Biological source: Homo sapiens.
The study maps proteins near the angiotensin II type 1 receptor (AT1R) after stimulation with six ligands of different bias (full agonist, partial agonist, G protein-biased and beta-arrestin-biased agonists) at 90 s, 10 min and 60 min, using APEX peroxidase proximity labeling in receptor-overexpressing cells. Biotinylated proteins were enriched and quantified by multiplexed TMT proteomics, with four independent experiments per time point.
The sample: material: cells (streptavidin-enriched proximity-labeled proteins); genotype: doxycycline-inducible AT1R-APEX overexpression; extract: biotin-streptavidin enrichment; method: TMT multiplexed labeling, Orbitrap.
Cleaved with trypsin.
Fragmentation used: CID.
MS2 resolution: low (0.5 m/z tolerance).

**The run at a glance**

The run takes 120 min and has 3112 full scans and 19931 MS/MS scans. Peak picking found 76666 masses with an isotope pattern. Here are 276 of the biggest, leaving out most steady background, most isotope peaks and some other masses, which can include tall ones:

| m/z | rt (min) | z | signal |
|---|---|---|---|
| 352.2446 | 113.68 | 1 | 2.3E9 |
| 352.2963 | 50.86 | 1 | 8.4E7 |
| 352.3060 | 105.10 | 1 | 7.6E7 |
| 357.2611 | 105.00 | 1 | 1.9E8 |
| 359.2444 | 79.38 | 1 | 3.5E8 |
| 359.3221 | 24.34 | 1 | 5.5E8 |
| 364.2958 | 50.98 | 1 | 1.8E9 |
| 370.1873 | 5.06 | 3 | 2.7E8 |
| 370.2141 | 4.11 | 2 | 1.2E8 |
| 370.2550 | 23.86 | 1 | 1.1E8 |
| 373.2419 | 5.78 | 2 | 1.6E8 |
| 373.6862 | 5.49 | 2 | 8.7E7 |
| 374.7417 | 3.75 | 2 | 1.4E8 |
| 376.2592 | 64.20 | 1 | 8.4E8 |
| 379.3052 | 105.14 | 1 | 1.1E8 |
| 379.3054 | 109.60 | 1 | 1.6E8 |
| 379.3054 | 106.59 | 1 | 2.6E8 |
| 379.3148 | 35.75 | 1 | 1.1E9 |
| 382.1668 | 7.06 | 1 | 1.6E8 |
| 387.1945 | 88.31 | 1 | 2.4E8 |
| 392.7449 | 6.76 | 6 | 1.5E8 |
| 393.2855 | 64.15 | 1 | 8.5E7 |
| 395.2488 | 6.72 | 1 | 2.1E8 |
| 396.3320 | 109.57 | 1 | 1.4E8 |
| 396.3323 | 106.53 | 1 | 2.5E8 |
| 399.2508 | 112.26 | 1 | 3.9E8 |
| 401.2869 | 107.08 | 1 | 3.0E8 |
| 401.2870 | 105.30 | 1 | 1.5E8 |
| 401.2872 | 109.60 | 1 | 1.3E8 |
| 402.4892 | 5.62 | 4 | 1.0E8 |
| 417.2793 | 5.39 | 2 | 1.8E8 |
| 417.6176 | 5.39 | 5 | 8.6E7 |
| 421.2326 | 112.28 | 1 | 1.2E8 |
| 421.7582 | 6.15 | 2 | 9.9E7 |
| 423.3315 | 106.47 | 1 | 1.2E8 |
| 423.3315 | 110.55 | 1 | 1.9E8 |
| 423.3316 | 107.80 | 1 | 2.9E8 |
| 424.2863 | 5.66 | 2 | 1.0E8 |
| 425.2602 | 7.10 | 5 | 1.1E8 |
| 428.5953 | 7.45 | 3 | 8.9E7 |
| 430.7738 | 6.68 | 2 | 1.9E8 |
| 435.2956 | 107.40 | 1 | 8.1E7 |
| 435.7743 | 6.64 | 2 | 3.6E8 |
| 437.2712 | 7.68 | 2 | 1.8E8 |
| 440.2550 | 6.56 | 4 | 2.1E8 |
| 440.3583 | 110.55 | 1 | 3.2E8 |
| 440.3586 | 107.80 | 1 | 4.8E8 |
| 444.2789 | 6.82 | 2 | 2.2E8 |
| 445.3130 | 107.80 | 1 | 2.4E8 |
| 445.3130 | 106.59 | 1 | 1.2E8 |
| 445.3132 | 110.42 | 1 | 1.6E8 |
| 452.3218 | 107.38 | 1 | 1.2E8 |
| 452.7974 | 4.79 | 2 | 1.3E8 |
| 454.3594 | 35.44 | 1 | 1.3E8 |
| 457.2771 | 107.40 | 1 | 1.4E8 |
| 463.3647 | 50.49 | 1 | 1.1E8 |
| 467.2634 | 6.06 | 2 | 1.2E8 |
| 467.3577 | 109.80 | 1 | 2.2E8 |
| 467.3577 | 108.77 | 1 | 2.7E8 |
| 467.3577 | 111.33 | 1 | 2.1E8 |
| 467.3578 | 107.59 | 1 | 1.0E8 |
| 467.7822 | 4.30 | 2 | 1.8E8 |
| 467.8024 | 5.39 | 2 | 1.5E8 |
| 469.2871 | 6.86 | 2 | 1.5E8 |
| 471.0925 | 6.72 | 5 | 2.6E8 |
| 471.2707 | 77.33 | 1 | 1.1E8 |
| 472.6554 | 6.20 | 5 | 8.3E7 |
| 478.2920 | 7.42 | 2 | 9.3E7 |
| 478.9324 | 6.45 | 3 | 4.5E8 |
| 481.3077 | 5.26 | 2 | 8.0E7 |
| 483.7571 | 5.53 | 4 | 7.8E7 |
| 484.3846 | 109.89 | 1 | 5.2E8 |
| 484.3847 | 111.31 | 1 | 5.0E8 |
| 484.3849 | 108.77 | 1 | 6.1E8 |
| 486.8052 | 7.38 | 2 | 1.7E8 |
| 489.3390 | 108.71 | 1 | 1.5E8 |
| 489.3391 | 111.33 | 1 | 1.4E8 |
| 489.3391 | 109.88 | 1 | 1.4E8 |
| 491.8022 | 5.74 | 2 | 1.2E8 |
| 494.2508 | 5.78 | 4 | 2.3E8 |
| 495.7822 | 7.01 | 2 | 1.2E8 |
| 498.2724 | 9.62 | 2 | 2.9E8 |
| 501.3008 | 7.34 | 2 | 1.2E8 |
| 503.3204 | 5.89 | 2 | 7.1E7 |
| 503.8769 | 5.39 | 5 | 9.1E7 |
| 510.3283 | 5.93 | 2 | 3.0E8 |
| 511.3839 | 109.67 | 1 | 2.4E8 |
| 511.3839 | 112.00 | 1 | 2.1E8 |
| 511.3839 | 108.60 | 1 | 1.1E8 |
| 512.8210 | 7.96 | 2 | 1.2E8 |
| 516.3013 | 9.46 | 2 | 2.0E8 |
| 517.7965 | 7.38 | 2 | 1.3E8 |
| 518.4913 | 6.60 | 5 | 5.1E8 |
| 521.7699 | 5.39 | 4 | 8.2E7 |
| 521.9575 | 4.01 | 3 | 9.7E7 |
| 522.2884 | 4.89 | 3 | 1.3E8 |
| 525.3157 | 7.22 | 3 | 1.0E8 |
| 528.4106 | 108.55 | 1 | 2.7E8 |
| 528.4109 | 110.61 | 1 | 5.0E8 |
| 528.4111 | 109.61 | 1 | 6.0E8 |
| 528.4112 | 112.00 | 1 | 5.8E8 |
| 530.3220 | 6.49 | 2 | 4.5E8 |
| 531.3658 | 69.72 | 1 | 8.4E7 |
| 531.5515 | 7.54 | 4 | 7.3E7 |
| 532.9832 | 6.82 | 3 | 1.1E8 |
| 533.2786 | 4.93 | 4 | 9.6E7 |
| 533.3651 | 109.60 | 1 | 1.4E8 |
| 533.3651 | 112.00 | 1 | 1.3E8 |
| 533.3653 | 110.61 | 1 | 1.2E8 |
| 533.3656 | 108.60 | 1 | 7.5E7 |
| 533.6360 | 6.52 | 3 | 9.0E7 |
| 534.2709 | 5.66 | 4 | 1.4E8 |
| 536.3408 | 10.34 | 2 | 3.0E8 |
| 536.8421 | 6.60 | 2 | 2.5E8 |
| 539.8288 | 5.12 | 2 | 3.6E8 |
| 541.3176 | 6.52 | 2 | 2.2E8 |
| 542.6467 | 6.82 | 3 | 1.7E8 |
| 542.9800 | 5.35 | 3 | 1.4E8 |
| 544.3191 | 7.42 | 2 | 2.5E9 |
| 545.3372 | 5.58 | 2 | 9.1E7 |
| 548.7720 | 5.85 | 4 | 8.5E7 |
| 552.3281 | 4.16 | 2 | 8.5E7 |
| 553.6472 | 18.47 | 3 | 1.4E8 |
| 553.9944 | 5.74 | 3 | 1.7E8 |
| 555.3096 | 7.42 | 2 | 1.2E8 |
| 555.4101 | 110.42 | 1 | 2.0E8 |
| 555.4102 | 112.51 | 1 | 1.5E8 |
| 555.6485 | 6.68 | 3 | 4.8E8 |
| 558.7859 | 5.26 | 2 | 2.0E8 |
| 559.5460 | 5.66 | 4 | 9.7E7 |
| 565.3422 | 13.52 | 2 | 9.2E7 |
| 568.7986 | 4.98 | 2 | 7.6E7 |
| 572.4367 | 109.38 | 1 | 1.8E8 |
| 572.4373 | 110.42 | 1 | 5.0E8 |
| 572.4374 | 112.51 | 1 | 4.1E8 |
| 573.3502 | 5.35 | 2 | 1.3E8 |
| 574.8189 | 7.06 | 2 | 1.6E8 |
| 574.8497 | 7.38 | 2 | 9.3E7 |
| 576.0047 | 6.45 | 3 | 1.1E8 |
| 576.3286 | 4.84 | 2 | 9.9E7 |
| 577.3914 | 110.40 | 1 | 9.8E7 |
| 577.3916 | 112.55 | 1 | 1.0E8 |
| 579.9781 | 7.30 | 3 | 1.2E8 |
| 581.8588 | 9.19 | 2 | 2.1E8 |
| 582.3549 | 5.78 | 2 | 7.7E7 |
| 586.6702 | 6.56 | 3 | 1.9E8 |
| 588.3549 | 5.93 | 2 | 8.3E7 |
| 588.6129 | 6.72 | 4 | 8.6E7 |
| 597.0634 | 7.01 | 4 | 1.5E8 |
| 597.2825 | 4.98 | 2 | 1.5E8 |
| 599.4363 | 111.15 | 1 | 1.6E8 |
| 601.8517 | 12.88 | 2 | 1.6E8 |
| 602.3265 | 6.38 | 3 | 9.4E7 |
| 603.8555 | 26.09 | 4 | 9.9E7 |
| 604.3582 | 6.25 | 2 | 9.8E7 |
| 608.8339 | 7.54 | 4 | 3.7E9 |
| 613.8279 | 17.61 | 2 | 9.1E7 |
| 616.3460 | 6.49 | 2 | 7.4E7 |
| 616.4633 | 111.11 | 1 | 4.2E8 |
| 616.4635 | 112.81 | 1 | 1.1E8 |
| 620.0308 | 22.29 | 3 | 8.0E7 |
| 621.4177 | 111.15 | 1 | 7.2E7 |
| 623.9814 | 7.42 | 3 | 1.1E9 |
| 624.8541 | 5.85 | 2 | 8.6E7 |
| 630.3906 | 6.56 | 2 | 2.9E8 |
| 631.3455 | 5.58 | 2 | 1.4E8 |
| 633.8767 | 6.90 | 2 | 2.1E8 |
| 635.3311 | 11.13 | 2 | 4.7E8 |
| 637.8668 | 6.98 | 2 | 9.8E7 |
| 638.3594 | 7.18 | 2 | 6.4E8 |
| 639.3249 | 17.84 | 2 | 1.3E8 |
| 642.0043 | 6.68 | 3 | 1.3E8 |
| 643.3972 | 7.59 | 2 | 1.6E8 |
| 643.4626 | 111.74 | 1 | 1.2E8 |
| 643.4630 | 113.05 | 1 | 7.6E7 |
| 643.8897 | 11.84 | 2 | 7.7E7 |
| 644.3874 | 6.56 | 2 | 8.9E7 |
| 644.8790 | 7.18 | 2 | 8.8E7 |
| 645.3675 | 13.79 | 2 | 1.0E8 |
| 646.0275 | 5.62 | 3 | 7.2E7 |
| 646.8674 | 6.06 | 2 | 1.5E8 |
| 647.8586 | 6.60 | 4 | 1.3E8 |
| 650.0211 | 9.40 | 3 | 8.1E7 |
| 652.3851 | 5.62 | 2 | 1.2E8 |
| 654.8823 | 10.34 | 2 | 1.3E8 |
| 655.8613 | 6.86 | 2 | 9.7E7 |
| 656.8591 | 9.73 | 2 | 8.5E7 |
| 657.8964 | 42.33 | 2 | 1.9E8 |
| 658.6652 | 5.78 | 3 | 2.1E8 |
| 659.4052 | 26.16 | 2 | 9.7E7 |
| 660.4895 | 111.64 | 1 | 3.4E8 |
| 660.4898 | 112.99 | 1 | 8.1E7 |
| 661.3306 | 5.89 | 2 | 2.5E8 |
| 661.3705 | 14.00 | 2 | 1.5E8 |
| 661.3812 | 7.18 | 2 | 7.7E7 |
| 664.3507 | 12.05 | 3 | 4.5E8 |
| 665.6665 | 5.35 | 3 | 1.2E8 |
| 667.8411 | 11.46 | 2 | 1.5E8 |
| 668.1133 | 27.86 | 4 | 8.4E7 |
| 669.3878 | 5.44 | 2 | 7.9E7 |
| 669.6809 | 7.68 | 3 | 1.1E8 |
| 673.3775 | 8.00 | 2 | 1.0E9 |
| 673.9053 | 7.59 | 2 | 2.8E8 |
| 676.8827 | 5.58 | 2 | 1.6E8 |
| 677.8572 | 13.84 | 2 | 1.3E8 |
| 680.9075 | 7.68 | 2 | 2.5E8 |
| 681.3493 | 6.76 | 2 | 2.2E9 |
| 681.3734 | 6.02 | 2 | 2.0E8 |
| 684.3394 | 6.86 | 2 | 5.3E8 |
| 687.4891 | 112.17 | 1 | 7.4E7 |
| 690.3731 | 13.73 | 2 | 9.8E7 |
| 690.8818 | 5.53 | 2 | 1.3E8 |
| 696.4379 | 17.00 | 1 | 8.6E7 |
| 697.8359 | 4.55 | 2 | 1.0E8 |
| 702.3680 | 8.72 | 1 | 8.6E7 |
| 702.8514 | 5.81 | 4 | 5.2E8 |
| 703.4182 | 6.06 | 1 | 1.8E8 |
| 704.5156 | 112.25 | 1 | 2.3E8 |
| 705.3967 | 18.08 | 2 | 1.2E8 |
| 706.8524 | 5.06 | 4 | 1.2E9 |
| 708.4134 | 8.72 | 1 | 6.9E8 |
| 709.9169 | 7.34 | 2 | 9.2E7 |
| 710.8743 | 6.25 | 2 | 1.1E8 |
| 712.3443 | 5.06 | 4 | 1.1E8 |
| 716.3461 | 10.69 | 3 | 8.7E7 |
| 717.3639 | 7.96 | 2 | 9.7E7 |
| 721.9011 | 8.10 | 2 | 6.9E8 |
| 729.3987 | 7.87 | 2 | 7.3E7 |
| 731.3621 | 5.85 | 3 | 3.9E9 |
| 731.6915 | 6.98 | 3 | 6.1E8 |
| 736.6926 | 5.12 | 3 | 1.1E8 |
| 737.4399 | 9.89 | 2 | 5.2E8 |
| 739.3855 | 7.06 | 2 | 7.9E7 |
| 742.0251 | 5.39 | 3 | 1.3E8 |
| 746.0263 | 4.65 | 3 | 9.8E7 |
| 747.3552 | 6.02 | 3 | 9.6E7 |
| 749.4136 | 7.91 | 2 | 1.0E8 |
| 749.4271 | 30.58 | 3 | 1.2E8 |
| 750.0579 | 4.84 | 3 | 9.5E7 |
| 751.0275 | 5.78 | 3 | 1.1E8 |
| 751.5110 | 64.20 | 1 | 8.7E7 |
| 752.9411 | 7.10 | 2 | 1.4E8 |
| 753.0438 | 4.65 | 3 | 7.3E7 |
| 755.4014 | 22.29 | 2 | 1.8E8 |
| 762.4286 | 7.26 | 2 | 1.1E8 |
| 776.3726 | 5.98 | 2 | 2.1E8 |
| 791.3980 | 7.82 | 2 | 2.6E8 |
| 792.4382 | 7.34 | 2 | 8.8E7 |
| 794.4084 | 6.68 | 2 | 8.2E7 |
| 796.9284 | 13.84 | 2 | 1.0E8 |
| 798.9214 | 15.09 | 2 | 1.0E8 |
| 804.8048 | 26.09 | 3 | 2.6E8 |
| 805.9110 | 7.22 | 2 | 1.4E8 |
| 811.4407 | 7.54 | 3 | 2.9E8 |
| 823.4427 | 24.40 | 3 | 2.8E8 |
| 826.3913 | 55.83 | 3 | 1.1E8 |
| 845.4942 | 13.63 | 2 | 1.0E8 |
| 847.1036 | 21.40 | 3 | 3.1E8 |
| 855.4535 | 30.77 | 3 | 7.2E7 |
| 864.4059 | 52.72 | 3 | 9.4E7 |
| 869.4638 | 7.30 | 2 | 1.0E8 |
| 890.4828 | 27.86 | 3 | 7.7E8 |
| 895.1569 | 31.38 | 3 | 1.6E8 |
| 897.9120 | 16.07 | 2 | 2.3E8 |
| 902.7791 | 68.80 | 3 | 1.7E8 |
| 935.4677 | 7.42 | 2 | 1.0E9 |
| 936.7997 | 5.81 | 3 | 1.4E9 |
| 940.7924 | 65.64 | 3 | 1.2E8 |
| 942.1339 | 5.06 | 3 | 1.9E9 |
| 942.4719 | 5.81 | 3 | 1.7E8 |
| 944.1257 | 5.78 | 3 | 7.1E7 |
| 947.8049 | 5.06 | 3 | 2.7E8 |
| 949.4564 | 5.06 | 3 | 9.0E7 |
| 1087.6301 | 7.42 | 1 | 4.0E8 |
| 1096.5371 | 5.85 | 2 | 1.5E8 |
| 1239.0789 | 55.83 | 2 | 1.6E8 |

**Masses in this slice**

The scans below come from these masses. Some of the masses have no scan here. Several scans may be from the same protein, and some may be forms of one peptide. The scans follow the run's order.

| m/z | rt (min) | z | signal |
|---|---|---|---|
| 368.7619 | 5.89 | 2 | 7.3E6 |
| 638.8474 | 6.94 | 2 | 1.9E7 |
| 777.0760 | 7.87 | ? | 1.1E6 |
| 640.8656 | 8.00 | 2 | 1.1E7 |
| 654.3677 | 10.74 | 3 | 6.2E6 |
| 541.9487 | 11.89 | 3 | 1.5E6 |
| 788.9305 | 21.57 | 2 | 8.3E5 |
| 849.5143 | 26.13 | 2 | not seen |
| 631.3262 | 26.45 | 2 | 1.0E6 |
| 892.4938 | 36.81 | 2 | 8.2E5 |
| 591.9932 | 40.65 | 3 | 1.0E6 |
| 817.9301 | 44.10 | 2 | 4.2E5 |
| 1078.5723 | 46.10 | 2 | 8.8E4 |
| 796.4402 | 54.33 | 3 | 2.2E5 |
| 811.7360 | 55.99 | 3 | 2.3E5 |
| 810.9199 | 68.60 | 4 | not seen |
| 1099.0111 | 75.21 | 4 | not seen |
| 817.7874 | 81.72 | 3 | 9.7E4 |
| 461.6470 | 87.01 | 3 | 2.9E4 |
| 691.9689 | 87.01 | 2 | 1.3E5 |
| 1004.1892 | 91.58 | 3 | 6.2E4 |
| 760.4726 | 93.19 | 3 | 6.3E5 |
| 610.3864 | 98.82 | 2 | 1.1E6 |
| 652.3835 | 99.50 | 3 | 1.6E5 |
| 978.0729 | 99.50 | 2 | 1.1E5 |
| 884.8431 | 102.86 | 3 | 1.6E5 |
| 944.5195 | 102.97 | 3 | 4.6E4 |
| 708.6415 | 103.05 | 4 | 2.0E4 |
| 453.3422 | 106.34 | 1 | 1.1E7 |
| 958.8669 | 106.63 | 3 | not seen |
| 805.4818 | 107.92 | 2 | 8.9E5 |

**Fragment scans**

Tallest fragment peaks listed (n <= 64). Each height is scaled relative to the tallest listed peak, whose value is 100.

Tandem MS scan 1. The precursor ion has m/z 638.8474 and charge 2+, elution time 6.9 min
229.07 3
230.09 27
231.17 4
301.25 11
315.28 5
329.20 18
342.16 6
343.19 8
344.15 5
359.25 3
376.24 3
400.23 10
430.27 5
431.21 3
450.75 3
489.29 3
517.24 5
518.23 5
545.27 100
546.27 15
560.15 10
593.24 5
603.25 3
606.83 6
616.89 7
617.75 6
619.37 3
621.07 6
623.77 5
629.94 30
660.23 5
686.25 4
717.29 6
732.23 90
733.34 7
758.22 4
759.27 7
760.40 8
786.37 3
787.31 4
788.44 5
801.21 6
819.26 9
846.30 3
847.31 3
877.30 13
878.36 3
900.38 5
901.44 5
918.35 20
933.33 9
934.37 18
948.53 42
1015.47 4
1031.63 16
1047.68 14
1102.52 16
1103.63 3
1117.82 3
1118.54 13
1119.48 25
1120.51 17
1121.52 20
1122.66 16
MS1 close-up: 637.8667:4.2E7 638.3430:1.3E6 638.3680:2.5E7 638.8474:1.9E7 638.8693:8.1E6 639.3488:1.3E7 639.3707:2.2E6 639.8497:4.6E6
Annotation:
- y5, 545.27
- b5, 732.23
- y9, 948.53
- precursor-H2O^2, 629.94
- b7, 918.35
- b1, 329.20
- b9, 1102.52
- y5 13C, 546.27
- y8, 877.30
- a1, 301.25
- b2, 400.23
- b3, 560.15
- b6, 819.26
- b5 13C, 733.34
- y3-NH3, 342.16
- y7, 717.29
- b7-H2O, 900.38
- y6, 660.23
- y8 13C, 878.36
- b9 13C, 1103.63
- y2-NH3, 229.07
Candidate peptides: {"[TMT6plex]-VAC[Carbamidomethyl]GDSVLAR": "firm"}
Protein: Reduced folate transporter (SLC19A1, P41440)

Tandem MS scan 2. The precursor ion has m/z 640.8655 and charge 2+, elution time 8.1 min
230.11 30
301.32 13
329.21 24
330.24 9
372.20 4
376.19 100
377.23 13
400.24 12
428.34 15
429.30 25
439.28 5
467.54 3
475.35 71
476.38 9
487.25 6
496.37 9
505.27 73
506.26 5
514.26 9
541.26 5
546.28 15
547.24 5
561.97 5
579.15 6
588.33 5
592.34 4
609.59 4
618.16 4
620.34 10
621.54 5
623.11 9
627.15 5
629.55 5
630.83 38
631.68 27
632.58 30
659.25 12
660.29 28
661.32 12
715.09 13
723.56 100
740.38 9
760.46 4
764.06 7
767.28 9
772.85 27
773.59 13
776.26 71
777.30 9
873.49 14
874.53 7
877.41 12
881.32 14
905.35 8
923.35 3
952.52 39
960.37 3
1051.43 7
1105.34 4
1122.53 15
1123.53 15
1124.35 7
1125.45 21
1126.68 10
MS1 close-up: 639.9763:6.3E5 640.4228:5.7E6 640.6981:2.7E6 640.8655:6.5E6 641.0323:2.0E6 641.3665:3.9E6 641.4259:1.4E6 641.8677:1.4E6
Annotation:
- y1, 376.19
- y2, 505.27
- b5, 776.26
- y6, 952.52
- b1, 329.21
- y5, 881.32
- a1, 301.32
- y1 13C, 377.23
- b2, 400.24
- y3, 620.34
- y4, 767.28
- b3, 514.26
- b5 13C, 777.30
- b3-H2O, 496.37
- b6, 905.35
- y2-H2O, 487.25
- y2 13C, 506.26
- a2, 372.20
Candidate peptides: {"[TMT6plex]-VANFDEK[TMT6plex]": "firm"}
Protein: Rab GDP dissociation inhibitor beta (GDI2, P50395)

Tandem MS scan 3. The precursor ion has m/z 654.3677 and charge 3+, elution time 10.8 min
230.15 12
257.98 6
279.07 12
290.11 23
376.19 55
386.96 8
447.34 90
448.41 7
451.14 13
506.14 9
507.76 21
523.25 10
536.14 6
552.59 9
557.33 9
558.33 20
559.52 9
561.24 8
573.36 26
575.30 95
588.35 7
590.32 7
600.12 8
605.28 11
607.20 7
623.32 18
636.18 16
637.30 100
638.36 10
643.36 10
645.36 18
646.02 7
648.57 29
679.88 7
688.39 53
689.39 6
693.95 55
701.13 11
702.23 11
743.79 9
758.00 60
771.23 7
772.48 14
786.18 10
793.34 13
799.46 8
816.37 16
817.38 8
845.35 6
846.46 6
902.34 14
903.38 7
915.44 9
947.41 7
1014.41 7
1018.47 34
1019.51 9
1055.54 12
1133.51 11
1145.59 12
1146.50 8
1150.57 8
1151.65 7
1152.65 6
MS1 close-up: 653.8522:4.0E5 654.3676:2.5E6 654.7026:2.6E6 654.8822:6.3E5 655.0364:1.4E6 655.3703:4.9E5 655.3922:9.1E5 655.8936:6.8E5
Annotation:
- b8^2, 637.30
- y3, 575.30
- y2, 447.34
- b10^2, 758.00
- b9^2, 693.95
- y1, 376.19
- y4, 688.39
- precursor-H2O^3, 648.57
- b7^2, 573.36
- b6^2, 507.76
- y3-NH3, 558.33
- y5, 816.37
- b4, 772.48
- b11^2, 793.34
- b5^2, 451.14
- b7, 1145.59
- b3, 643.36
- y3-NH3 13C, 559.52
- y3-H2O, 557.33
- b7 13C, 1146.50
- y5-NH3, 799.46
- y5 13C, 817.38
- y2 13C, 448.41
- b6, 1014.41
- y6, 947.41
- y4 13C, 689.39
Candidate peptides: {"[TMT6plex]-RQEEELMQLQAK[TMT6plex]": "firm"}
Protein: Tyrosine-protein phosphatase non-receptor type 13 (PTPN13, Q12923)

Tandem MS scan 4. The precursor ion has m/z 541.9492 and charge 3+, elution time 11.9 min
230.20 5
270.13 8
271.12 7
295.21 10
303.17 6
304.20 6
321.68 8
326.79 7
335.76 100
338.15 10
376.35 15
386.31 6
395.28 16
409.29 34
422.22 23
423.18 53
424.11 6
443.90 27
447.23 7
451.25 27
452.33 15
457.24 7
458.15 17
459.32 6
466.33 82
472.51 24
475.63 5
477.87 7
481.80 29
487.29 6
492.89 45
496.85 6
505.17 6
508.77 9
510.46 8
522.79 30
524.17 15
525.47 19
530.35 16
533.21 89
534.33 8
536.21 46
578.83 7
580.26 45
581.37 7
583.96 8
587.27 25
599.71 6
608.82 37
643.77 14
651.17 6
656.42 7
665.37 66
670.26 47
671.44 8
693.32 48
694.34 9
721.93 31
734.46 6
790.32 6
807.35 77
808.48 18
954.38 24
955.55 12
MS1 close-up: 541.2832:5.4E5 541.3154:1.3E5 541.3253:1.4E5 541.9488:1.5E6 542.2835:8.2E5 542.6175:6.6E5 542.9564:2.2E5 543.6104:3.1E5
Annotation:
- b4^2, 335.76
- b3, 533.21
- b6^2, 466.33
- y6, 807.35
- y5, 693.32
- b4, 670.26
- precursor-H2O^3, 536.21
- y4, 580.26
- b5^2, 409.29
- b7^2, 522.79
- y3, 451.25
- b8^2, 587.27
- y7, 954.38
- y6 13C, 808.48
- y6-H2O^2, 395.28
- b9^2, 643.77
- y7 13C, 955.55
- y2, 338.15
- y5 13C, 694.34
- b3 13C, 534.33
- b4 13C, 671.44
- b6-H2O^2, 457.24
- y7^2, 477.87
- y4 13C, 581.37
- a3, 505.17
- y6-NH3, 790.32
Candidate peptides: {"[TMT6plex]-SSEHFNLEIYR": "firm"}
Protein: Biotin--protein ligase (HLCS, P50747)

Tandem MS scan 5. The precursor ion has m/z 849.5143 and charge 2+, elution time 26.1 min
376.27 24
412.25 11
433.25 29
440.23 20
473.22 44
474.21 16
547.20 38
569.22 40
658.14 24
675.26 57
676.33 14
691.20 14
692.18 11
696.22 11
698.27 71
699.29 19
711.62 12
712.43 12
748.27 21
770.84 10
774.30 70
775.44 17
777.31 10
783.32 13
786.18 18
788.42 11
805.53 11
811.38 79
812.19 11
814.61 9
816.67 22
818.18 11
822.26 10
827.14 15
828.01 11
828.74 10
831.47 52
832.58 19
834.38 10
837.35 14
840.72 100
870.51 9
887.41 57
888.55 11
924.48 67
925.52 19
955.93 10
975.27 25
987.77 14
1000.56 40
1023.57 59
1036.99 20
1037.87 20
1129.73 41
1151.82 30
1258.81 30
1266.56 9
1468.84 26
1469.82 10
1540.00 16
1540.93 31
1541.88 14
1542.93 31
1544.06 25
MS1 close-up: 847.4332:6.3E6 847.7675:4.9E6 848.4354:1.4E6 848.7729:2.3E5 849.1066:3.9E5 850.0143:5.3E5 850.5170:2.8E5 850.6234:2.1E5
Annotation:
- precursor-H2O^2, 840.72
- b5, 811.38
- b4, 698.27
- y5, 774.30
- b6, 924.48
- b7, 1023.57
- y6, 887.41
- y4, 675.26
- y8, 1129.73
- b3, 569.22
- y7, 1000.56
- y3, 547.20
- y9, 1258.81
- b8, 1151.82
- y2, 433.25
- y1, 376.27
- b2, 440.23
- b4 13C, 699.29
- b6 13C, 925.52
- y5 13C, 775.44
- y4 13C, 676.33
- y6 13C, 888.55
- a2, 412.25
- b5 13C, 812.19
- y6-NH3, 870.51
Candidate peptides: {"[TMT6plex]-PIEEIIVQNGK[TMT6plex]": "firm"}
Protein: Rab GDP dissociation inhibitor beta (GDI2, P50395)

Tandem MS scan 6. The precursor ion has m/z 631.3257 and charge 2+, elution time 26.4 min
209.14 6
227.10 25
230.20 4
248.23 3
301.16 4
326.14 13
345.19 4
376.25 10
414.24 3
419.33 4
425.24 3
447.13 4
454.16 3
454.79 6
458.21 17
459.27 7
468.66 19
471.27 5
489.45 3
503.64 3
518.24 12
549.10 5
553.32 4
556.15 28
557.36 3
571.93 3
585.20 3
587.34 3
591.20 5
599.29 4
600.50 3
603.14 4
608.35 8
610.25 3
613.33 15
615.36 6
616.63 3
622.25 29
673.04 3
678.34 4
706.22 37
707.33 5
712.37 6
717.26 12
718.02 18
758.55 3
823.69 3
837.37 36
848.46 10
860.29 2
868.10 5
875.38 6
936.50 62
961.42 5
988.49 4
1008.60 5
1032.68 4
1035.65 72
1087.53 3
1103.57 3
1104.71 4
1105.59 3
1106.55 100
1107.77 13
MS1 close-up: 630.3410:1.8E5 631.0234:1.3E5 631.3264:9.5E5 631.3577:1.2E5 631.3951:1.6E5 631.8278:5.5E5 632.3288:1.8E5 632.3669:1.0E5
Annotation:
- b8, 1106.55
- b7, 1035.65
- b6, 936.50
- b4, 706.22
- b5, 837.37
- precursor-H2O^2, 622.25
- y5, 556.15
- y2, 227.10
- y3, 326.14
- y2-H2O, 209.14
- b4 13C, 707.33
- a4, 678.34
- b1, 345.19
- y4, 425.24
Candidate peptides: {"[TMT6plex]-DVFDMVVAH": "firm"}
Protein: Tyrosine-protein phosphatase non-receptor type 13 (PTPN13, Q12923)

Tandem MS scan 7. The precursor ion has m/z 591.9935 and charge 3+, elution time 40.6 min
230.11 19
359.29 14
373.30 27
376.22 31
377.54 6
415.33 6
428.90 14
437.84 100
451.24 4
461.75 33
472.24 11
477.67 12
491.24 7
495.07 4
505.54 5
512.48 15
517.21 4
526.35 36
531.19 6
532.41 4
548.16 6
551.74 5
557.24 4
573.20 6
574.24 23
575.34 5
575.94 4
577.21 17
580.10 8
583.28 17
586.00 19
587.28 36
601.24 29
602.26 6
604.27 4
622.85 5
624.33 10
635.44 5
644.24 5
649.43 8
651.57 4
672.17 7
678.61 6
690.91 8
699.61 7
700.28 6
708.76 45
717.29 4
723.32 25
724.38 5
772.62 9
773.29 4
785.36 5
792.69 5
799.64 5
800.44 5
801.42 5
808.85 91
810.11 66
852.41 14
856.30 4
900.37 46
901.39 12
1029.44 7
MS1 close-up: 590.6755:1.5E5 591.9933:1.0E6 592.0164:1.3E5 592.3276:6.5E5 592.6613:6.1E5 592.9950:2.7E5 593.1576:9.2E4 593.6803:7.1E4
Annotation:
- y5^2, 437.84
- b6, 900.37
- y10^2, 708.76
- b7^2, 526.35
- y8^2, 587.28
- y1, 376.22
- b3, 601.24
- y4, 723.32
- precursor-H2O^3, 586.00
- b3-H2O, 583.28
- y5-H2O^2, 428.90
- b1 or y1-NH3, 359.29
- b6 13C, 901.39
- b2, 472.24
- y3, 624.33
- b9^2, 649.43
- b3 13C, 602.26
- a3, 573.20
- y4 13C, 724.38
- b5, 785.36
- y7^2, 551.74
- b8^2, 575.94
Candidate peptides: {"[TMT6plex]-ELEALDEVFTK[TMT6plex] plus a sodium ion in place of a proton (+21.982 Da), site not determined": "good"}
Protein: Neudesin (NENF, Q9UMX5)

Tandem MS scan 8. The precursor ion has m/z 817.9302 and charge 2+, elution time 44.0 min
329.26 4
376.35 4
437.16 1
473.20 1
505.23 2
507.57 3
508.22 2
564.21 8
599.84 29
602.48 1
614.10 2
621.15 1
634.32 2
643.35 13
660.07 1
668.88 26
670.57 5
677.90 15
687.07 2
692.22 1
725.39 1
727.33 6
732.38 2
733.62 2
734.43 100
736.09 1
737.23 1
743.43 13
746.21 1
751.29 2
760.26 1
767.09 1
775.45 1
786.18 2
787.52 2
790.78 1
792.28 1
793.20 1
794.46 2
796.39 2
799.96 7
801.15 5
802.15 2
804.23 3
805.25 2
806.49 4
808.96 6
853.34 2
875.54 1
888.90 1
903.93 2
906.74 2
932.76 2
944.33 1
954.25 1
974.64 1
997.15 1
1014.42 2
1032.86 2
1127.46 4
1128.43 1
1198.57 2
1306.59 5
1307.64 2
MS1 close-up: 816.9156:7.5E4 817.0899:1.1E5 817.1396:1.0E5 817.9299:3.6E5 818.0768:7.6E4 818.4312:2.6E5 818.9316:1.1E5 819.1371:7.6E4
Annotation:
- b5, 743.43
- precursor-H2O^2, 808.96
- y13, 1306.59
- b1, 329.26
- b9, 1127.46
- b10, 1198.57
- y13 13C, 1307.64
- b8, 1014.42
- y5, 508.22
- b9 13C, 1128.43
Candidate peptides: {"[TMT6plex]-VPSTEAEALASSLM": "good"}
Protein: Rab GDP dissociation inhibitor beta (GDI2, P50395)

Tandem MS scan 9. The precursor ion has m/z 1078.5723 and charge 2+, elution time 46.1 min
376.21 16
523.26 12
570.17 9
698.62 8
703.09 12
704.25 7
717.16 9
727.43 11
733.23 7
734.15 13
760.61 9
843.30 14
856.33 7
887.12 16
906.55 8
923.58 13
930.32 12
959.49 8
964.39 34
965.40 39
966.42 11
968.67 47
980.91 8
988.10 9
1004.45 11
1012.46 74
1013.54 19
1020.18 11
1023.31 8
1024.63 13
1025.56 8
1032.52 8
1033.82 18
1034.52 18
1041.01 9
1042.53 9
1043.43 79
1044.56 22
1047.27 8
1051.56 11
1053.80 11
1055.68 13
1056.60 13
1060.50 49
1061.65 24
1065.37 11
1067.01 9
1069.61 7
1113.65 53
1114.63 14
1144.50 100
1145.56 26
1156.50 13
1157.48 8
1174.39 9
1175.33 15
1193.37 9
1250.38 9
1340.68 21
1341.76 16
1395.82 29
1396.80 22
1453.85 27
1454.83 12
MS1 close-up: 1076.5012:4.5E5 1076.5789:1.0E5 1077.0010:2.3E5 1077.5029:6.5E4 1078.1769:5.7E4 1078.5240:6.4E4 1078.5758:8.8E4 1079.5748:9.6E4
Annotation:
- b8, 1144.50
- b7, 1043.43
- y9, 1012.46
- y10, 1113.65
- b11, 1453.85
- b8 13C, 1145.56
- b7 13C, 1044.56
- b10, 1340.68
- y9 13C, 1013.54
- b10 13C, 1341.76
- y10 13C, 1114.63
- y6, 703.09
- b6, 930.32
- b11 13C, 1454.83
- y6 13C, 704.25
- precursor-H2O^2, 1069.61
Candidate peptides: {"[TMT6plex]-EQVTNEITPVLSYSYLA": "tentative"}
Protein: Reduced folate transporter (SLC19A1, P41440), if the peptide is right

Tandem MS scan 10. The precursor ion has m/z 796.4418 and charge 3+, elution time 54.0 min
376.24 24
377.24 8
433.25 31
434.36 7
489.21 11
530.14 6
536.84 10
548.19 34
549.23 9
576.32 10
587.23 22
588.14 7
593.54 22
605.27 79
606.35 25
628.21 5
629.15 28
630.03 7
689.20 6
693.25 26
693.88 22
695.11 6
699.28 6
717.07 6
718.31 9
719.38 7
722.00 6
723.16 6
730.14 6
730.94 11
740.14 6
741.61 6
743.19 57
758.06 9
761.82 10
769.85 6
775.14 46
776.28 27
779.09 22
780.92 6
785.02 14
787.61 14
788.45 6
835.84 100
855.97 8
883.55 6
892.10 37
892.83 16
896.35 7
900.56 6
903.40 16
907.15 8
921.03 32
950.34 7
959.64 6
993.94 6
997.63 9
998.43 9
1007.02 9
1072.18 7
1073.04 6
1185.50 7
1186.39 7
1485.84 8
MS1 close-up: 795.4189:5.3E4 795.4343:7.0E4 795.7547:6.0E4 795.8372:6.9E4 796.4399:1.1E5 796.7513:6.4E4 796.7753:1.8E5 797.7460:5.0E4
Annotation:
- b13^2, 835.84
- y4, 605.27
- b11^2, 743.19
- b14^2, 892.10
- y3, 548.19
- y2, 433.25
- b9^2, 629.15
- b10^2, 693.25
- y4 13C, 606.35
- y1, 376.24
- y4-H2O, 587.23
- y7, 903.40
- b7^2, 536.84
- y3 13C, 549.23
- b17-H2O^2, 997.63
- b17^2, 1007.02
- y5, 718.31
- y1 13C, 377.24
- y4-H2O 13C, 588.14
- y2 13C, 434.36
- b8, 1185.50
- y3-H2O, 530.14
Candidate peptides: {"[TMT6plex]-LEETQELLAEVQGLGDGK[TMT6plex]": "firm"}
Protein: Pleckstrin homology domain-containing family O member 1 (PLEKHO1, Q53GL0)

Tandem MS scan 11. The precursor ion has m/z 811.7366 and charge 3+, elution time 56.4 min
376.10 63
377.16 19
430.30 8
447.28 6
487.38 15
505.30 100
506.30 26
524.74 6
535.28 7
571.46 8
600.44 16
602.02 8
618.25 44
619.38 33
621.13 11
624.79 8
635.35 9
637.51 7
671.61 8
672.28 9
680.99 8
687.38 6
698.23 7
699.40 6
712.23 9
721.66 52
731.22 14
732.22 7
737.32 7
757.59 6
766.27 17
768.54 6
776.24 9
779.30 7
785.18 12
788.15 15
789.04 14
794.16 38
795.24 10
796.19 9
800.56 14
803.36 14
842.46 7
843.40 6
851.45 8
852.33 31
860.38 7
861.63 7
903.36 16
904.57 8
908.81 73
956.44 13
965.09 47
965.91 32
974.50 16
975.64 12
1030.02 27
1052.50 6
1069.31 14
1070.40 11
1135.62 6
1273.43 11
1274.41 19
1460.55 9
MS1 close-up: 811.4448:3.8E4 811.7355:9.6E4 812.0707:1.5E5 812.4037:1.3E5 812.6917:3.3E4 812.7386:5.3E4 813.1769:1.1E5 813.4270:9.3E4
Annotation:
- y2, 505.30
- b15^2, 908.81
- y1, 376.10
- b16^2, 965.09
- y3, 618.25
- b14^2, 852.33
- y2 13C, 506.30
- y1 13C, 377.16
- b12^2, 766.27
- y7, 974.50
- y6, 903.36
- y5, 788.15
- b7, 1069.31
- y4, 731.22
- y7 13C, 975.64
- b9, 1273.43
- b7 13C, 1070.40
- b10^2, 680.99
- b10-H2O^2, 671.61
- a5, 779.30
- y4 13C, 732.22
Candidate peptides: {"[TMT6plex]-DSDMEDFGFSVADGLLEK[TMT6plex]": "firm"}
Protein: Glutamate receptor-interacting protein 1 (GRIP1, Q9Y3R0)

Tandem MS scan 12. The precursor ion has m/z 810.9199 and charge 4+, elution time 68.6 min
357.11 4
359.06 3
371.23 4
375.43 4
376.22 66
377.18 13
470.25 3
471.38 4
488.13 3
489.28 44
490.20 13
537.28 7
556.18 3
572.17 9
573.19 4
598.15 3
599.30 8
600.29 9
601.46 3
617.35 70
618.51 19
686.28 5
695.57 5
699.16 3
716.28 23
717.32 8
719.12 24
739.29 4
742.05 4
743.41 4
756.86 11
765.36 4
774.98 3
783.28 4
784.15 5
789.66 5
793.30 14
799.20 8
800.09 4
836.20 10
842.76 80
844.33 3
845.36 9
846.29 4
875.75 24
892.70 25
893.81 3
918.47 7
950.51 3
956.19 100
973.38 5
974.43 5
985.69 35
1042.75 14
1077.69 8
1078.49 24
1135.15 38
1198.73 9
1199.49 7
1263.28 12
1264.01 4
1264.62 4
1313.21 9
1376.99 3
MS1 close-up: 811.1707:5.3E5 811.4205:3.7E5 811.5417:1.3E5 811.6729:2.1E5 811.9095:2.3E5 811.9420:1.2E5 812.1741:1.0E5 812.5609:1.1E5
Annotation:
- y3, 617.35
- y1, 376.22
- y2, 489.28
- b14^2, 985.69
- b13^2, 892.70
- b16^2, 1078.49
- y4, 716.28
- y3 13C, 618.51
- b15^2, 1042.75
- y2 13C, 490.20
- y1 13C, 377.18
- b19^2, 1263.28
- b12^2, 836.20
- y3-NH3, 600.29
- b3, 572.17
- y5, 845.36
- b18^2, 1198.73
- y3-H2O, 599.30
- y4 13C, 717.32
- y6, 973.38
- b3 13C, 573.19
- y5 13C, 846.29
- y3-NH3 13C, 601.46
Candidate peptides: {"[TMT6plex]-NLDPFNEHTDEELWNALQEVQLK[TMT6plex]": "firm"}
Protein: ATP-binding cassette sub-family C member 4 (ABCC4, O15439)

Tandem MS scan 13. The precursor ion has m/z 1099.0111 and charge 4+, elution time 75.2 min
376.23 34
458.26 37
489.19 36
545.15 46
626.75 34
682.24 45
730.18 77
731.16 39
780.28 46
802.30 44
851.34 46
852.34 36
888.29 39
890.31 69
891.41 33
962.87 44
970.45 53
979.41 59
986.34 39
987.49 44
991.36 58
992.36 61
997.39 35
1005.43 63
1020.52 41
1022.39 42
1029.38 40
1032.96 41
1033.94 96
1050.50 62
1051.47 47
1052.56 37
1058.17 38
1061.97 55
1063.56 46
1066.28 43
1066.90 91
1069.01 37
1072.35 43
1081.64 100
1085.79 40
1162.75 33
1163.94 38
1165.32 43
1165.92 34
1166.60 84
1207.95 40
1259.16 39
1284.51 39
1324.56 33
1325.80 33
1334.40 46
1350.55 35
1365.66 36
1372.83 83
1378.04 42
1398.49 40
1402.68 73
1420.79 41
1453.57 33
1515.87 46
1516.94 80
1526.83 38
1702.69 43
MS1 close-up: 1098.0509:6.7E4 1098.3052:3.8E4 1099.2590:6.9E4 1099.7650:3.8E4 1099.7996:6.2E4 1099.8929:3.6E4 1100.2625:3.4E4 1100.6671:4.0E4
Annotation:
- y7, 730.18
- y8, 890.31
- b10, 1050.50
- b9, 979.41
- y9, 991.36
- b10 13C, 1051.47
- y5, 545.15
- b6, 780.28
- b7, 851.34
- y7 13C, 731.16
- y4, 458.26
- b3, 489.19
- b21^2, 1165.92
- y8 13C, 891.41
- y20^2, 1162.75
Candidate peptides: {"[TMT6plex]-STASGFAGAADSAETEQEENFWSQALEDLETC[Carbamidomethyl]GQSGILR isolated at M+1": "fair", "[TMT6plex]-STASGFAGAADSAETEQEEN[Deamidated]FWSQALEDLETC[Carbamidomethyl]GQSGILR": "speculative"}
A deamidated peptide is hard to tell from a heavier isotope of the unmodified one.
Protein: Glutamate receptor-interacting protein 1 (GRIP1, Q9Y3R0)

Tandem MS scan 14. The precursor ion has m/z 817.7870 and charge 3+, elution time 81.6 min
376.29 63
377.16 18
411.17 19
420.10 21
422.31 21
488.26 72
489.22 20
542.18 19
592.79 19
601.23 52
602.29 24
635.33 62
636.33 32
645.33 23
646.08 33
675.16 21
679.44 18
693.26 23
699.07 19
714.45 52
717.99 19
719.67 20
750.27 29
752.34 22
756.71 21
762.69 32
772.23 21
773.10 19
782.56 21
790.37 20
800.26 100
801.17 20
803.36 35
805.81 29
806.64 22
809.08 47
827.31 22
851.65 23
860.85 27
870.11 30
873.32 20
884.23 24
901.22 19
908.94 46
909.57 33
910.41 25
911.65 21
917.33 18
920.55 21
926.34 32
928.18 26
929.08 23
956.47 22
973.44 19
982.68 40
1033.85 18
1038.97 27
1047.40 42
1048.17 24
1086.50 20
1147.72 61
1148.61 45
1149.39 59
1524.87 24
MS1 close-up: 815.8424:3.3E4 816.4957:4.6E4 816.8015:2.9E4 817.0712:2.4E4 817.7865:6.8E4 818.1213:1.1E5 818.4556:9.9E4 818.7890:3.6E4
Annotation:
- b2, 488.26
- y1, 376.29
- y3, 635.33
- b3, 601.23
- b4, 714.45
- b14^2, 908.94
- y16^2, 1047.40
- y15^2, 982.68
- y11^2, 762.69
- y3 13C, 636.33
- y14^2, 926.34
- y4, 750.27
- b3 13C, 602.29
- b13^2, 851.65
- b5, 827.31
- b10-H2O^2, 675.16
- b11^2, 719.67
- b2 13C, 489.22
- y8^2, 592.79
- y5, 901.22
- y1 13C, 377.16
Candidate peptides: {"[TMT6plex]-EEIILTPIEVAIEDMQK[TMT6plex] with a sodium ion in place of a proton (+21.982 Da); the site is not settled": "good"}
Protein: Dedicator of cytokinesis protein 7 (DOCK7, Q96N67)

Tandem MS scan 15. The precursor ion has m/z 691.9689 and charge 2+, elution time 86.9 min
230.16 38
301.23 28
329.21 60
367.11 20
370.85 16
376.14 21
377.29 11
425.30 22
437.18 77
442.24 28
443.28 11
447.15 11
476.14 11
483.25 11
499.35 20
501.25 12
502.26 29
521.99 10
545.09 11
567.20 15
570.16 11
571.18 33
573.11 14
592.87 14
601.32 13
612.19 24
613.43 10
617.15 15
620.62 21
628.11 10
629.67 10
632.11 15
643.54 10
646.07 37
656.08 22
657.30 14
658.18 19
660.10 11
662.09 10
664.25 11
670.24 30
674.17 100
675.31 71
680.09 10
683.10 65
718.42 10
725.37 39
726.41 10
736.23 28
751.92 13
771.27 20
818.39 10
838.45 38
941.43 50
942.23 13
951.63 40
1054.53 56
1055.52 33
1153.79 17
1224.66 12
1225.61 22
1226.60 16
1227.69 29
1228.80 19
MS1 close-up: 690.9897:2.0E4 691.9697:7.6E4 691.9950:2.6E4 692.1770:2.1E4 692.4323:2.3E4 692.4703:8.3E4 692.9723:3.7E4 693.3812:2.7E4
Annotation:
- precursor-H2O^2, 683.10
- b1, 329.21
- y10, 1054.53
- y9, 941.43
- b7, 951.63
- b5, 725.37
- b6, 838.45
- y10 13C, 1055.52
- b2, 442.24
- a1, 301.23
- b4, 612.19
- y7, 771.27
- b3, 499.35
- y6, 658.18
- y5, 545.09
- b2 13C, 443.28
- b5 13C, 726.41
Candidate peptides: {"[TMT6plex]-VLGLLLLLGSR": "firm"}
Protein: Protein Shroom1 (SHROOM1, Q2M3G4)

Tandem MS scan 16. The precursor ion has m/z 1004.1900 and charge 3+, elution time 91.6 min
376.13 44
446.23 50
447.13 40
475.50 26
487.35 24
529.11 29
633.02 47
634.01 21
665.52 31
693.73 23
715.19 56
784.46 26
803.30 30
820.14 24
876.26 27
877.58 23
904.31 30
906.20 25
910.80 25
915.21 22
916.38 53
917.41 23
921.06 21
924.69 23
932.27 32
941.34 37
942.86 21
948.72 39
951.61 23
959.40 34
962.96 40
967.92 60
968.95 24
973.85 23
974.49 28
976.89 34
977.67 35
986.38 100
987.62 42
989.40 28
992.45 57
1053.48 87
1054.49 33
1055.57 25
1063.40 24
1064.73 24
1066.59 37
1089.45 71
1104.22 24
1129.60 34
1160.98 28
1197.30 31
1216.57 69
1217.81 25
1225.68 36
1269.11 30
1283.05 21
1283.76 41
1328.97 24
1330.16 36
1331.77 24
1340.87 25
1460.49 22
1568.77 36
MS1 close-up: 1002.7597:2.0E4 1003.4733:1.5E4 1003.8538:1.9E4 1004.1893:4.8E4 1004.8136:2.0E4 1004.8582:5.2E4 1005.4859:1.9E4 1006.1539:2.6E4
Annotation:
- y9, 1053.48
- b8, 1089.45
- y10, 1216.57
- y8, 916.38
- y4, 446.23
- y9 13C, 1054.49
- y11^2, 665.52
- y7 or y13^2, 803.30
- y15^2, 904.31
- b7, 974.49
- b18^2, 1160.98
- b12^2, 784.46
- b17^2, 1104.22
- y8 13C, 917.41
- b20^2, 1283.05
Candidate peptides: {"[TMT6plex]-SVLADC[Carbamidomethyl]VDIDSYILYHLLEDSALR isolated at M+1": "firm"}
Protein: Biotin--protein ligase (HLCS, P50747)

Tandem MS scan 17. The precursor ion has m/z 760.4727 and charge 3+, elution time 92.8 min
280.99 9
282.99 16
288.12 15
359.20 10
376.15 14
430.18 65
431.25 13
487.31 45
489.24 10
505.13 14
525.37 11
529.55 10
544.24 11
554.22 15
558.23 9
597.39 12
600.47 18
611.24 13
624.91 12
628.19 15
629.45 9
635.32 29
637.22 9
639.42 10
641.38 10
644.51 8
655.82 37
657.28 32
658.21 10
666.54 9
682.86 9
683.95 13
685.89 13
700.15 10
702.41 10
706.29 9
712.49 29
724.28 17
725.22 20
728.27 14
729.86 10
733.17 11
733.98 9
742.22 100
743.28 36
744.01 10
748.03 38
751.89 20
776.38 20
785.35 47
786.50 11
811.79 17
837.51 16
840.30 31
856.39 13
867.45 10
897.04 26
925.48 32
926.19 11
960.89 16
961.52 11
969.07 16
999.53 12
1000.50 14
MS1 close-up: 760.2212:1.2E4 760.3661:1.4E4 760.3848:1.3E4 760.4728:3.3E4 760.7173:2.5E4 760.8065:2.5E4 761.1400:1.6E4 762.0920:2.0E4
Annotation:
- y4, 430.18
- y9, 785.35
- y5, 487.31
- b13^2, 748.03
- b11^2, 655.82
- b18^2, 925.48
- y7, 657.28
- b16^2, 840.30
- b12^2, 712.49
- b17^2, 897.04
- b14^2, 776.38
- y6, 600.47
- y2, 288.12
- y8, 728.27
- y10, 856.39
- y4 13C, 431.25
- y20^2, 926.19
- y21^2 or b19^2, 961.52
- y9 13C, 786.50
- b6, 867.45
- y7 13C, 658.21
- b4, 641.38
- y3, 359.20
Candidate peptides: {"[TMT6plex]-QALVLLTVSGVLAGAGLGAALR": "firm"}
Protein: Neutral amino acid transporter A (SLC1A4, P43007)

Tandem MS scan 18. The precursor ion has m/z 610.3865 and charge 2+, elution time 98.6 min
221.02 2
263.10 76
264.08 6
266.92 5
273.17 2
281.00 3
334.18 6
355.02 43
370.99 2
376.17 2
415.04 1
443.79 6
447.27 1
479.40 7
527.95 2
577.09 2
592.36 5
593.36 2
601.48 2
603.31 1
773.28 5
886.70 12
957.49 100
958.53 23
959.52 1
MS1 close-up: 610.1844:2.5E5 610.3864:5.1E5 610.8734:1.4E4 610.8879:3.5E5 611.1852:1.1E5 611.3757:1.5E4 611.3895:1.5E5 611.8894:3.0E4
Annotation:
- b7, 957.49
- y2, 263.10
- b7 13C, 958.53
- b6, 886.70
- y3, 334.18
- b5, 773.28
- precursor-H2O^2, 601.48
Candidate peptides: {"[TMT6plex]-FLLGLLAPF": "firm"}
Protein: Neutral amino acid transporter A (SLC1A4, P43007)

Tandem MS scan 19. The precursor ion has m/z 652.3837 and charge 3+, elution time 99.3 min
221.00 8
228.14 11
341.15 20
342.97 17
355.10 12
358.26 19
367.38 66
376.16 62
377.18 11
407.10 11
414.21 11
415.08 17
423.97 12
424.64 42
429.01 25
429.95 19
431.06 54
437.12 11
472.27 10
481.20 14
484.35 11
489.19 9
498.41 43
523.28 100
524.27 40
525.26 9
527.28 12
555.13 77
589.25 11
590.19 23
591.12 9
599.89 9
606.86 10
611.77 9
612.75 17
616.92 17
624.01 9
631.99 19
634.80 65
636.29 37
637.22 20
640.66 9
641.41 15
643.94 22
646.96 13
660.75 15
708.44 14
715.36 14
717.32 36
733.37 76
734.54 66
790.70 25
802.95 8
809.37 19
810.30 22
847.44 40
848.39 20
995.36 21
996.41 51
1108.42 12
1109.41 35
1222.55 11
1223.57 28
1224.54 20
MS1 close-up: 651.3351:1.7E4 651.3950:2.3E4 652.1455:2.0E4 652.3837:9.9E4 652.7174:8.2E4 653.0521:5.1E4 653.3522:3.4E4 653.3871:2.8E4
Annotation:
- y2, 523.28
- b6^2, 555.13
- y4, 733.37
- y4^2, 367.38
- y1, 376.16
- b5^2, 498.41
- y5^2, 424.64
- y2 13C, 524.27
- y5, 847.44
- y3, 636.29
- b9^2, 717.32
- b5, 995.36
- y3 13C, 637.22
- y5 13C, 848.39
- b4, 809.37
- b8^2, 660.75
- y6^2, 481.20
- y4-H2O, 715.36
- b6, 1108.42
- y1 13C, 377.18
- b7, 1222.55
- b5-H2O^2, 489.19
- b7^2, 611.77
Candidate peptides: {"[TMT6plex]-VFFWWLNPLFK[TMT6plex]": "firm"}
Protein: ATP-binding cassette sub-family C member 4 (ABCC4, O15439)

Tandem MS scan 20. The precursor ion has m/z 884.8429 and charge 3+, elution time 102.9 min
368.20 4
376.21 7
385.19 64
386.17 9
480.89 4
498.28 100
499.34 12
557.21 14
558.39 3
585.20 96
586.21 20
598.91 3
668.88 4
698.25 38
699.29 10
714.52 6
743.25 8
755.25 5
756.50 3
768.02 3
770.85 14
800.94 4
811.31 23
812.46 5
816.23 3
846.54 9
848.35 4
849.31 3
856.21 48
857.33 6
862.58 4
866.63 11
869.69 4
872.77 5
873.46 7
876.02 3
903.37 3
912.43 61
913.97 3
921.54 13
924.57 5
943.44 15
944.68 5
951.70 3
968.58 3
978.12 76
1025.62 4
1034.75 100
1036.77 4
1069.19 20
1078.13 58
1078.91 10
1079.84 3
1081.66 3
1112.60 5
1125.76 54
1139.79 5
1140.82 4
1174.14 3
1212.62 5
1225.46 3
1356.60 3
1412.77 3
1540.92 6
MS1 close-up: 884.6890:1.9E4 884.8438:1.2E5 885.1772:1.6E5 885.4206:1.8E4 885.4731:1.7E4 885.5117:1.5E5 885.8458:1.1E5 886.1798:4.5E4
Annotation:
- y4, 498.28
- b18^2, 1034.75
- y5, 585.20
- b17^2, 978.12
- y3, 385.19
- b16-H2O^2, 912.43
- b19^2, 1078.13
- b20-H2O^2, 1125.76
- b6, 856.21
- y6, 698.25
- y7, 811.31
- y5 13C, 586.21
- b19-H2O^2, 1069.19
- b7, 943.44
- b4, 557.21
- b13^2, 770.85
- b16^2, 921.54
- y4 13C, 499.34
- y6 13C, 699.29
- y16-H2O^2, 846.54
- y3 13C, 386.17
- b5, 743.25
- b6 13C, 857.33
- b12^2, 714.52
- y10, 1112.60
- y7 13C, 812.46
- y8, 924.57
- y11, 1225.46
- b4 13C, 558.39
- b21-H2O^2, 1174.14
- b11, 1356.60
Candidate peptides: {"[TMT6plex]-GGNVWLSPVGC[Carbamidomethyl]ALSTLLISIPLR": "firm"}
Protein: Biotin--protein ligase (HLCS, P50747)

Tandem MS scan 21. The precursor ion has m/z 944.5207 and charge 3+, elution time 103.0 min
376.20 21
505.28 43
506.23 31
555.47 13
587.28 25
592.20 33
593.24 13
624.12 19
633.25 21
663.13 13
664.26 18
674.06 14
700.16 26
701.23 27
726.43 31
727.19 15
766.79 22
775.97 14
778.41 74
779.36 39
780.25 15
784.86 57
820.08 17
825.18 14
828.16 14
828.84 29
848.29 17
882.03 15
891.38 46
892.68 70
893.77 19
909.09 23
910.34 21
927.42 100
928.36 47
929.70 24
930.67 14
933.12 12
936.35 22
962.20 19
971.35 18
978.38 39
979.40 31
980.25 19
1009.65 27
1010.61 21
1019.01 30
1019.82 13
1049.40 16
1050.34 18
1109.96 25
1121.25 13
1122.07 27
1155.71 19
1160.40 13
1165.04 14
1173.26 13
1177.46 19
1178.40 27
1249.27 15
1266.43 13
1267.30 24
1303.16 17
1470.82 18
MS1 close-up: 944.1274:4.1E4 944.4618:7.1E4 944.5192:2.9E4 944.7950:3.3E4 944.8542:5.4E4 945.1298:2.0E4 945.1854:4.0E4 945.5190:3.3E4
Annotation:
- b16^2, 927.42
- y7, 778.41
- b12^2, 784.86
- y8, 891.38
- y4, 505.28
- y9, 978.38
- y7 13C, 779.36
- y5, 592.20
- y9 13C, 979.40
- b7, 1009.65
- b3, 587.28
- y13^2, 633.25
- b7 13C, 1010.61
- y12, 1177.46
- y10, 1049.40
- b13^2, 828.16
- y6, 663.13
- y5 13C, 593.24
Candidate peptides: {"[TMT6plex]-MIILPLVVC[Carbamidomethyl]SLVSGAASLDASC[Carbamidomethyl]LGR": "firm"}
Protein: Neutral amino acid transporter A (SLC1A4, P43007)

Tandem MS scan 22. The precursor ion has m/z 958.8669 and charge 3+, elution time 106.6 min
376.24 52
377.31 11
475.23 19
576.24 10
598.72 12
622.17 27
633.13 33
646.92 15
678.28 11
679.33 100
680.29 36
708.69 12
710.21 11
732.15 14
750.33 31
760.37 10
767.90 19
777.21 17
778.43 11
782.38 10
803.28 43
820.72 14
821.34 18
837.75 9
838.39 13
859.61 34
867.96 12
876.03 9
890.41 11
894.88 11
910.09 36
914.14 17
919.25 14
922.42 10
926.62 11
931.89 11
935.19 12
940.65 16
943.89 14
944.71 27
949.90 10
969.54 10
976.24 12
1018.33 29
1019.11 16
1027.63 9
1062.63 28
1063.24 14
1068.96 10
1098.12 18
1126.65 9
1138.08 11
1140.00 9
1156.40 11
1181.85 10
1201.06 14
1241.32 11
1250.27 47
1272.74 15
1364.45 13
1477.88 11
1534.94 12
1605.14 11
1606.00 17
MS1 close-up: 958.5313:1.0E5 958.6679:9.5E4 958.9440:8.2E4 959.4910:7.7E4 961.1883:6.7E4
Annotation:
- y4, 679.33
- y1, 376.24
- b24^2, 1250.27
- b15^2, 803.28
- y4 13C, 680.29
- b17^2, 910.09
- b16^2, 859.61
- y5, 750.33
- y3, 622.17
- y2, 475.23
- b14^2, 767.90
- y6, 821.34
- b23^2, 1201.06
- b20^2 or b9, 1063.24
- b12, 1364.45
- b13, 1477.88
- y9, 1156.40
- y1 13C, 377.31
- b19^2, 1027.63
Candidate peptides: {"[TMT6plex]-VYN[Deamidated]GAADAASTLLGAITSFAAGFVK[TMT6plex]": "fair", "[TMT6plex]-VYNGAADAASTLLGAITSFAAGFVK[TMT6plex] isolated at M+1": "speculative"}
A deamidated peptide is hard to tell from a heavier isotope of the unmodified one.
Protein: Reduced folate transporter (SLC19A1, P41440)

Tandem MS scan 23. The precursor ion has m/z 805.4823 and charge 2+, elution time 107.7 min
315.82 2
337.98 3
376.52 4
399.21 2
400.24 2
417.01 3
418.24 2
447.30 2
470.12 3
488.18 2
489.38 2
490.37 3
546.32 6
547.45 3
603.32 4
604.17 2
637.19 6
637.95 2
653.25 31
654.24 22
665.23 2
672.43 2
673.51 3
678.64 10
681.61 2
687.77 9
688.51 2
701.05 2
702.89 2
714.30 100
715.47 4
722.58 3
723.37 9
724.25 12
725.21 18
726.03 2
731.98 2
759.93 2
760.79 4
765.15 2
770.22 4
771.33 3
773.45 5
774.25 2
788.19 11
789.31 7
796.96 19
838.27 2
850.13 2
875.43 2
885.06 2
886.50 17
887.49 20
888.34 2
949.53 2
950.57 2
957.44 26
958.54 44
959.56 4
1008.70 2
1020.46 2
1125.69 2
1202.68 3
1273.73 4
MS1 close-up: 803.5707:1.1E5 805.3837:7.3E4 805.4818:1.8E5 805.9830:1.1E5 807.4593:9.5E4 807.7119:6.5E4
Relative to scan 18, this peptide measures about 390.19 Da heavier. Shared peaks include scan 18's b5, b6 and b7. Moved by the same mass: scan 18's y2 to 653.25 (y6 here), y3 to 724.25 (y7 here).
Annotation:
- y6, 653.25
- b7, 957.44
- b6, 886.50
- y7, 724.25
- b5, 773.45
- b3, 603.32
- y3, 337.98
- b2, 490.37
- b3 13C, 604.17
Candidate peptides: {"[TMT6plex]-FLLGLLAPFATAF": "firm"}
Protein: Neutral amino acid transporter A (SLC1A4, P43007)

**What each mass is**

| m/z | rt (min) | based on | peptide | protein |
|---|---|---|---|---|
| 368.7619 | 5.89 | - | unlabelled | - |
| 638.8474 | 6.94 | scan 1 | [TMT6plex]-VAC[Carbamidomethyl]GDSVLAR | SLC19A1 |
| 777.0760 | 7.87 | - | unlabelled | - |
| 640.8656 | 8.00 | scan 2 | [TMT6plex]-VANFDEK[TMT6plex] | GDI2 |
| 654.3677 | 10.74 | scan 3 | [TMT6plex]-RQEEELMQLQAK[TMT6plex] | PTPN13 |
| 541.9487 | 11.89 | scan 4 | [TMT6plex]-SSEHFNLEIYR | HLCS |
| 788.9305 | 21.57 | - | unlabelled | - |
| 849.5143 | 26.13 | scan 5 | [TMT6plex]-PIEEIIVQNGK[TMT6plex] | GDI2 |
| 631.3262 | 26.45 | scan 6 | [TMT6plex]-DVFDMVVAH | PTPN13 |
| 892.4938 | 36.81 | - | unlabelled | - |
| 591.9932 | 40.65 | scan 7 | [TMT6plex]-ELEALDEVFTK[TMT6plex] with a sodium ion in place of a proton (+21.982 Da) (unlocalised) | NENF |
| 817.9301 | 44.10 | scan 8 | [TMT6plex]-VPSTEAEALASSLM | GDI2 |
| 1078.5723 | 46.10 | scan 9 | [TMT6plex]-EQVTNEITPVLSYSYLA (uncertain) | SLC19A1, if the peptide is right |
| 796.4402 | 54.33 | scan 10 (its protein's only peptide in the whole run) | [TMT6plex]-LEETQELLAEVQGLGDGK[TMT6plex] | PLEKHO1 (rests on one peptide) |
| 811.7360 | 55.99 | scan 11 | [TMT6plex]-DSDMEDFGFSVADGLLEK[TMT6plex] | GRIP1 |
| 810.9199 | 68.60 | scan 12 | [TMT6plex]-NLDPFNEHTDEELWNALQEVQLK[TMT6plex] | ABCC4 |
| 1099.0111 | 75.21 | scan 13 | [TMT6plex]-STASGFAGAADSAETEQEENFWSQALEDLETC[Carbamidomethyl]GQSGILR isolated at M+1 (uncertain) | GRIP1 |
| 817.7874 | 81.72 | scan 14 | [TMT6plex]-EEIILTPIEVAIEDMQK[TMT6plex] plus a sodium ion in place of a proton (+21.982 Da), site not determined | DOCK7 |
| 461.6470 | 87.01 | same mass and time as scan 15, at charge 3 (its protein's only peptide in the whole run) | [TMT6plex]-VLGLLLLLGSR | SHROOM1 (rests on one peptide) |
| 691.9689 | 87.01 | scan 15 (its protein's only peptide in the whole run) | [TMT6plex]-VLGLLLLLGSR | SHROOM1 (rests on one peptide) |
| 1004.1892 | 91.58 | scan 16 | [TMT6plex]-SVLADC[Carbamidomethyl]VDIDSYILYHLLEDSALR isolated at M+1 | HLCS |
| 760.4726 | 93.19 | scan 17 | [TMT6plex]-QALVLLTVSGVLAGAGLGAALR | SLC1A4 |
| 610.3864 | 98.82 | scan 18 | [TMT6plex]-FLLGLLAPF | SLC1A4 |
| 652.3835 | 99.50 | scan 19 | [TMT6plex]-VFFWWLNPLFK[TMT6plex] | ABCC4 |
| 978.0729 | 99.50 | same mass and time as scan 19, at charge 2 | [TMT6plex]-VFFWWLNPLFK[TMT6plex] | ABCC4 |
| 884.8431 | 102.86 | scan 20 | [TMT6plex]-GGNVWLSPVGC[Carbamidomethyl]ALSTLLISIPLR | HLCS |
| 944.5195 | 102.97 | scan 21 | [TMT6plex]-MIILPLVVC[Carbamidomethyl]SLVSGAASLDASC[Carbamidomethyl]LGR | SLC1A4 |
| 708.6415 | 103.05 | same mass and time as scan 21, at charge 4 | [TMT6plex]-MIILPLVVC[Carbamidomethyl]SLVSGAASLDASC[Carbamidomethyl]LGR | SLC1A4 |
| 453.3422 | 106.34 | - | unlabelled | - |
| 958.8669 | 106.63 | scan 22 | [TMT6plex]-VYN[Deamidated]GAADAASTLLGAITSFAAGFVK[TMT6plex] (uncertain) | SLC19A1 |
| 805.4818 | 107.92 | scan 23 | [TMT6plex]-FLLGLLAPFATAF | SLC1A4 |

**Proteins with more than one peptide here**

- Scans 1 and 22: 2 peptides of Reduced folate transporter (SLC19A1, P41440). These scans cover residues 244-253 and 304-328 of its 591 residues. Scan 9 may belong here too.
- Scans 2, 5 and 8: 3 peptides of Rab GDP dissociation inhibitor beta (GDI2, P50395). These scans cover residues 119-132, 147-153 and 254-264 of its 445 residues.
- Scans 3 and 6: 2 peptides of Tyrosine-protein phosphatase non-receptor type 13 (PTPN13, Q12923). These scans cover residues 482-493 and 596-604 of its 2485 residues.
- Scans 4, 16 and 20: 3 peptides of Biotin--protein ligase (HLCS, P50747). These scans cover residues 184-207, 447-457 and 509-531 of its 726 residues.
- Scans 11 and 13: 2 peptides of Glutamate receptor-interacting protein 1 (GRIP1, Q9Y3R0). These scans cover residues 870-908 and 1010-1027 of its 1128 residues.
- Scans 12 and 19: 2 peptides of ATP-binding cassette sub-family C member 4 (ABCC4, O15439). These scans cover residues 22-32 and 1134-1156 of its 1325 residues.
- Scans 17, 18, 21 and 23: 4 peptides of Neutral amino acid transporter A (SLC1A4, P43007). These scans cover residues 42-63, 88-112 and 328-340 of its 532 residues.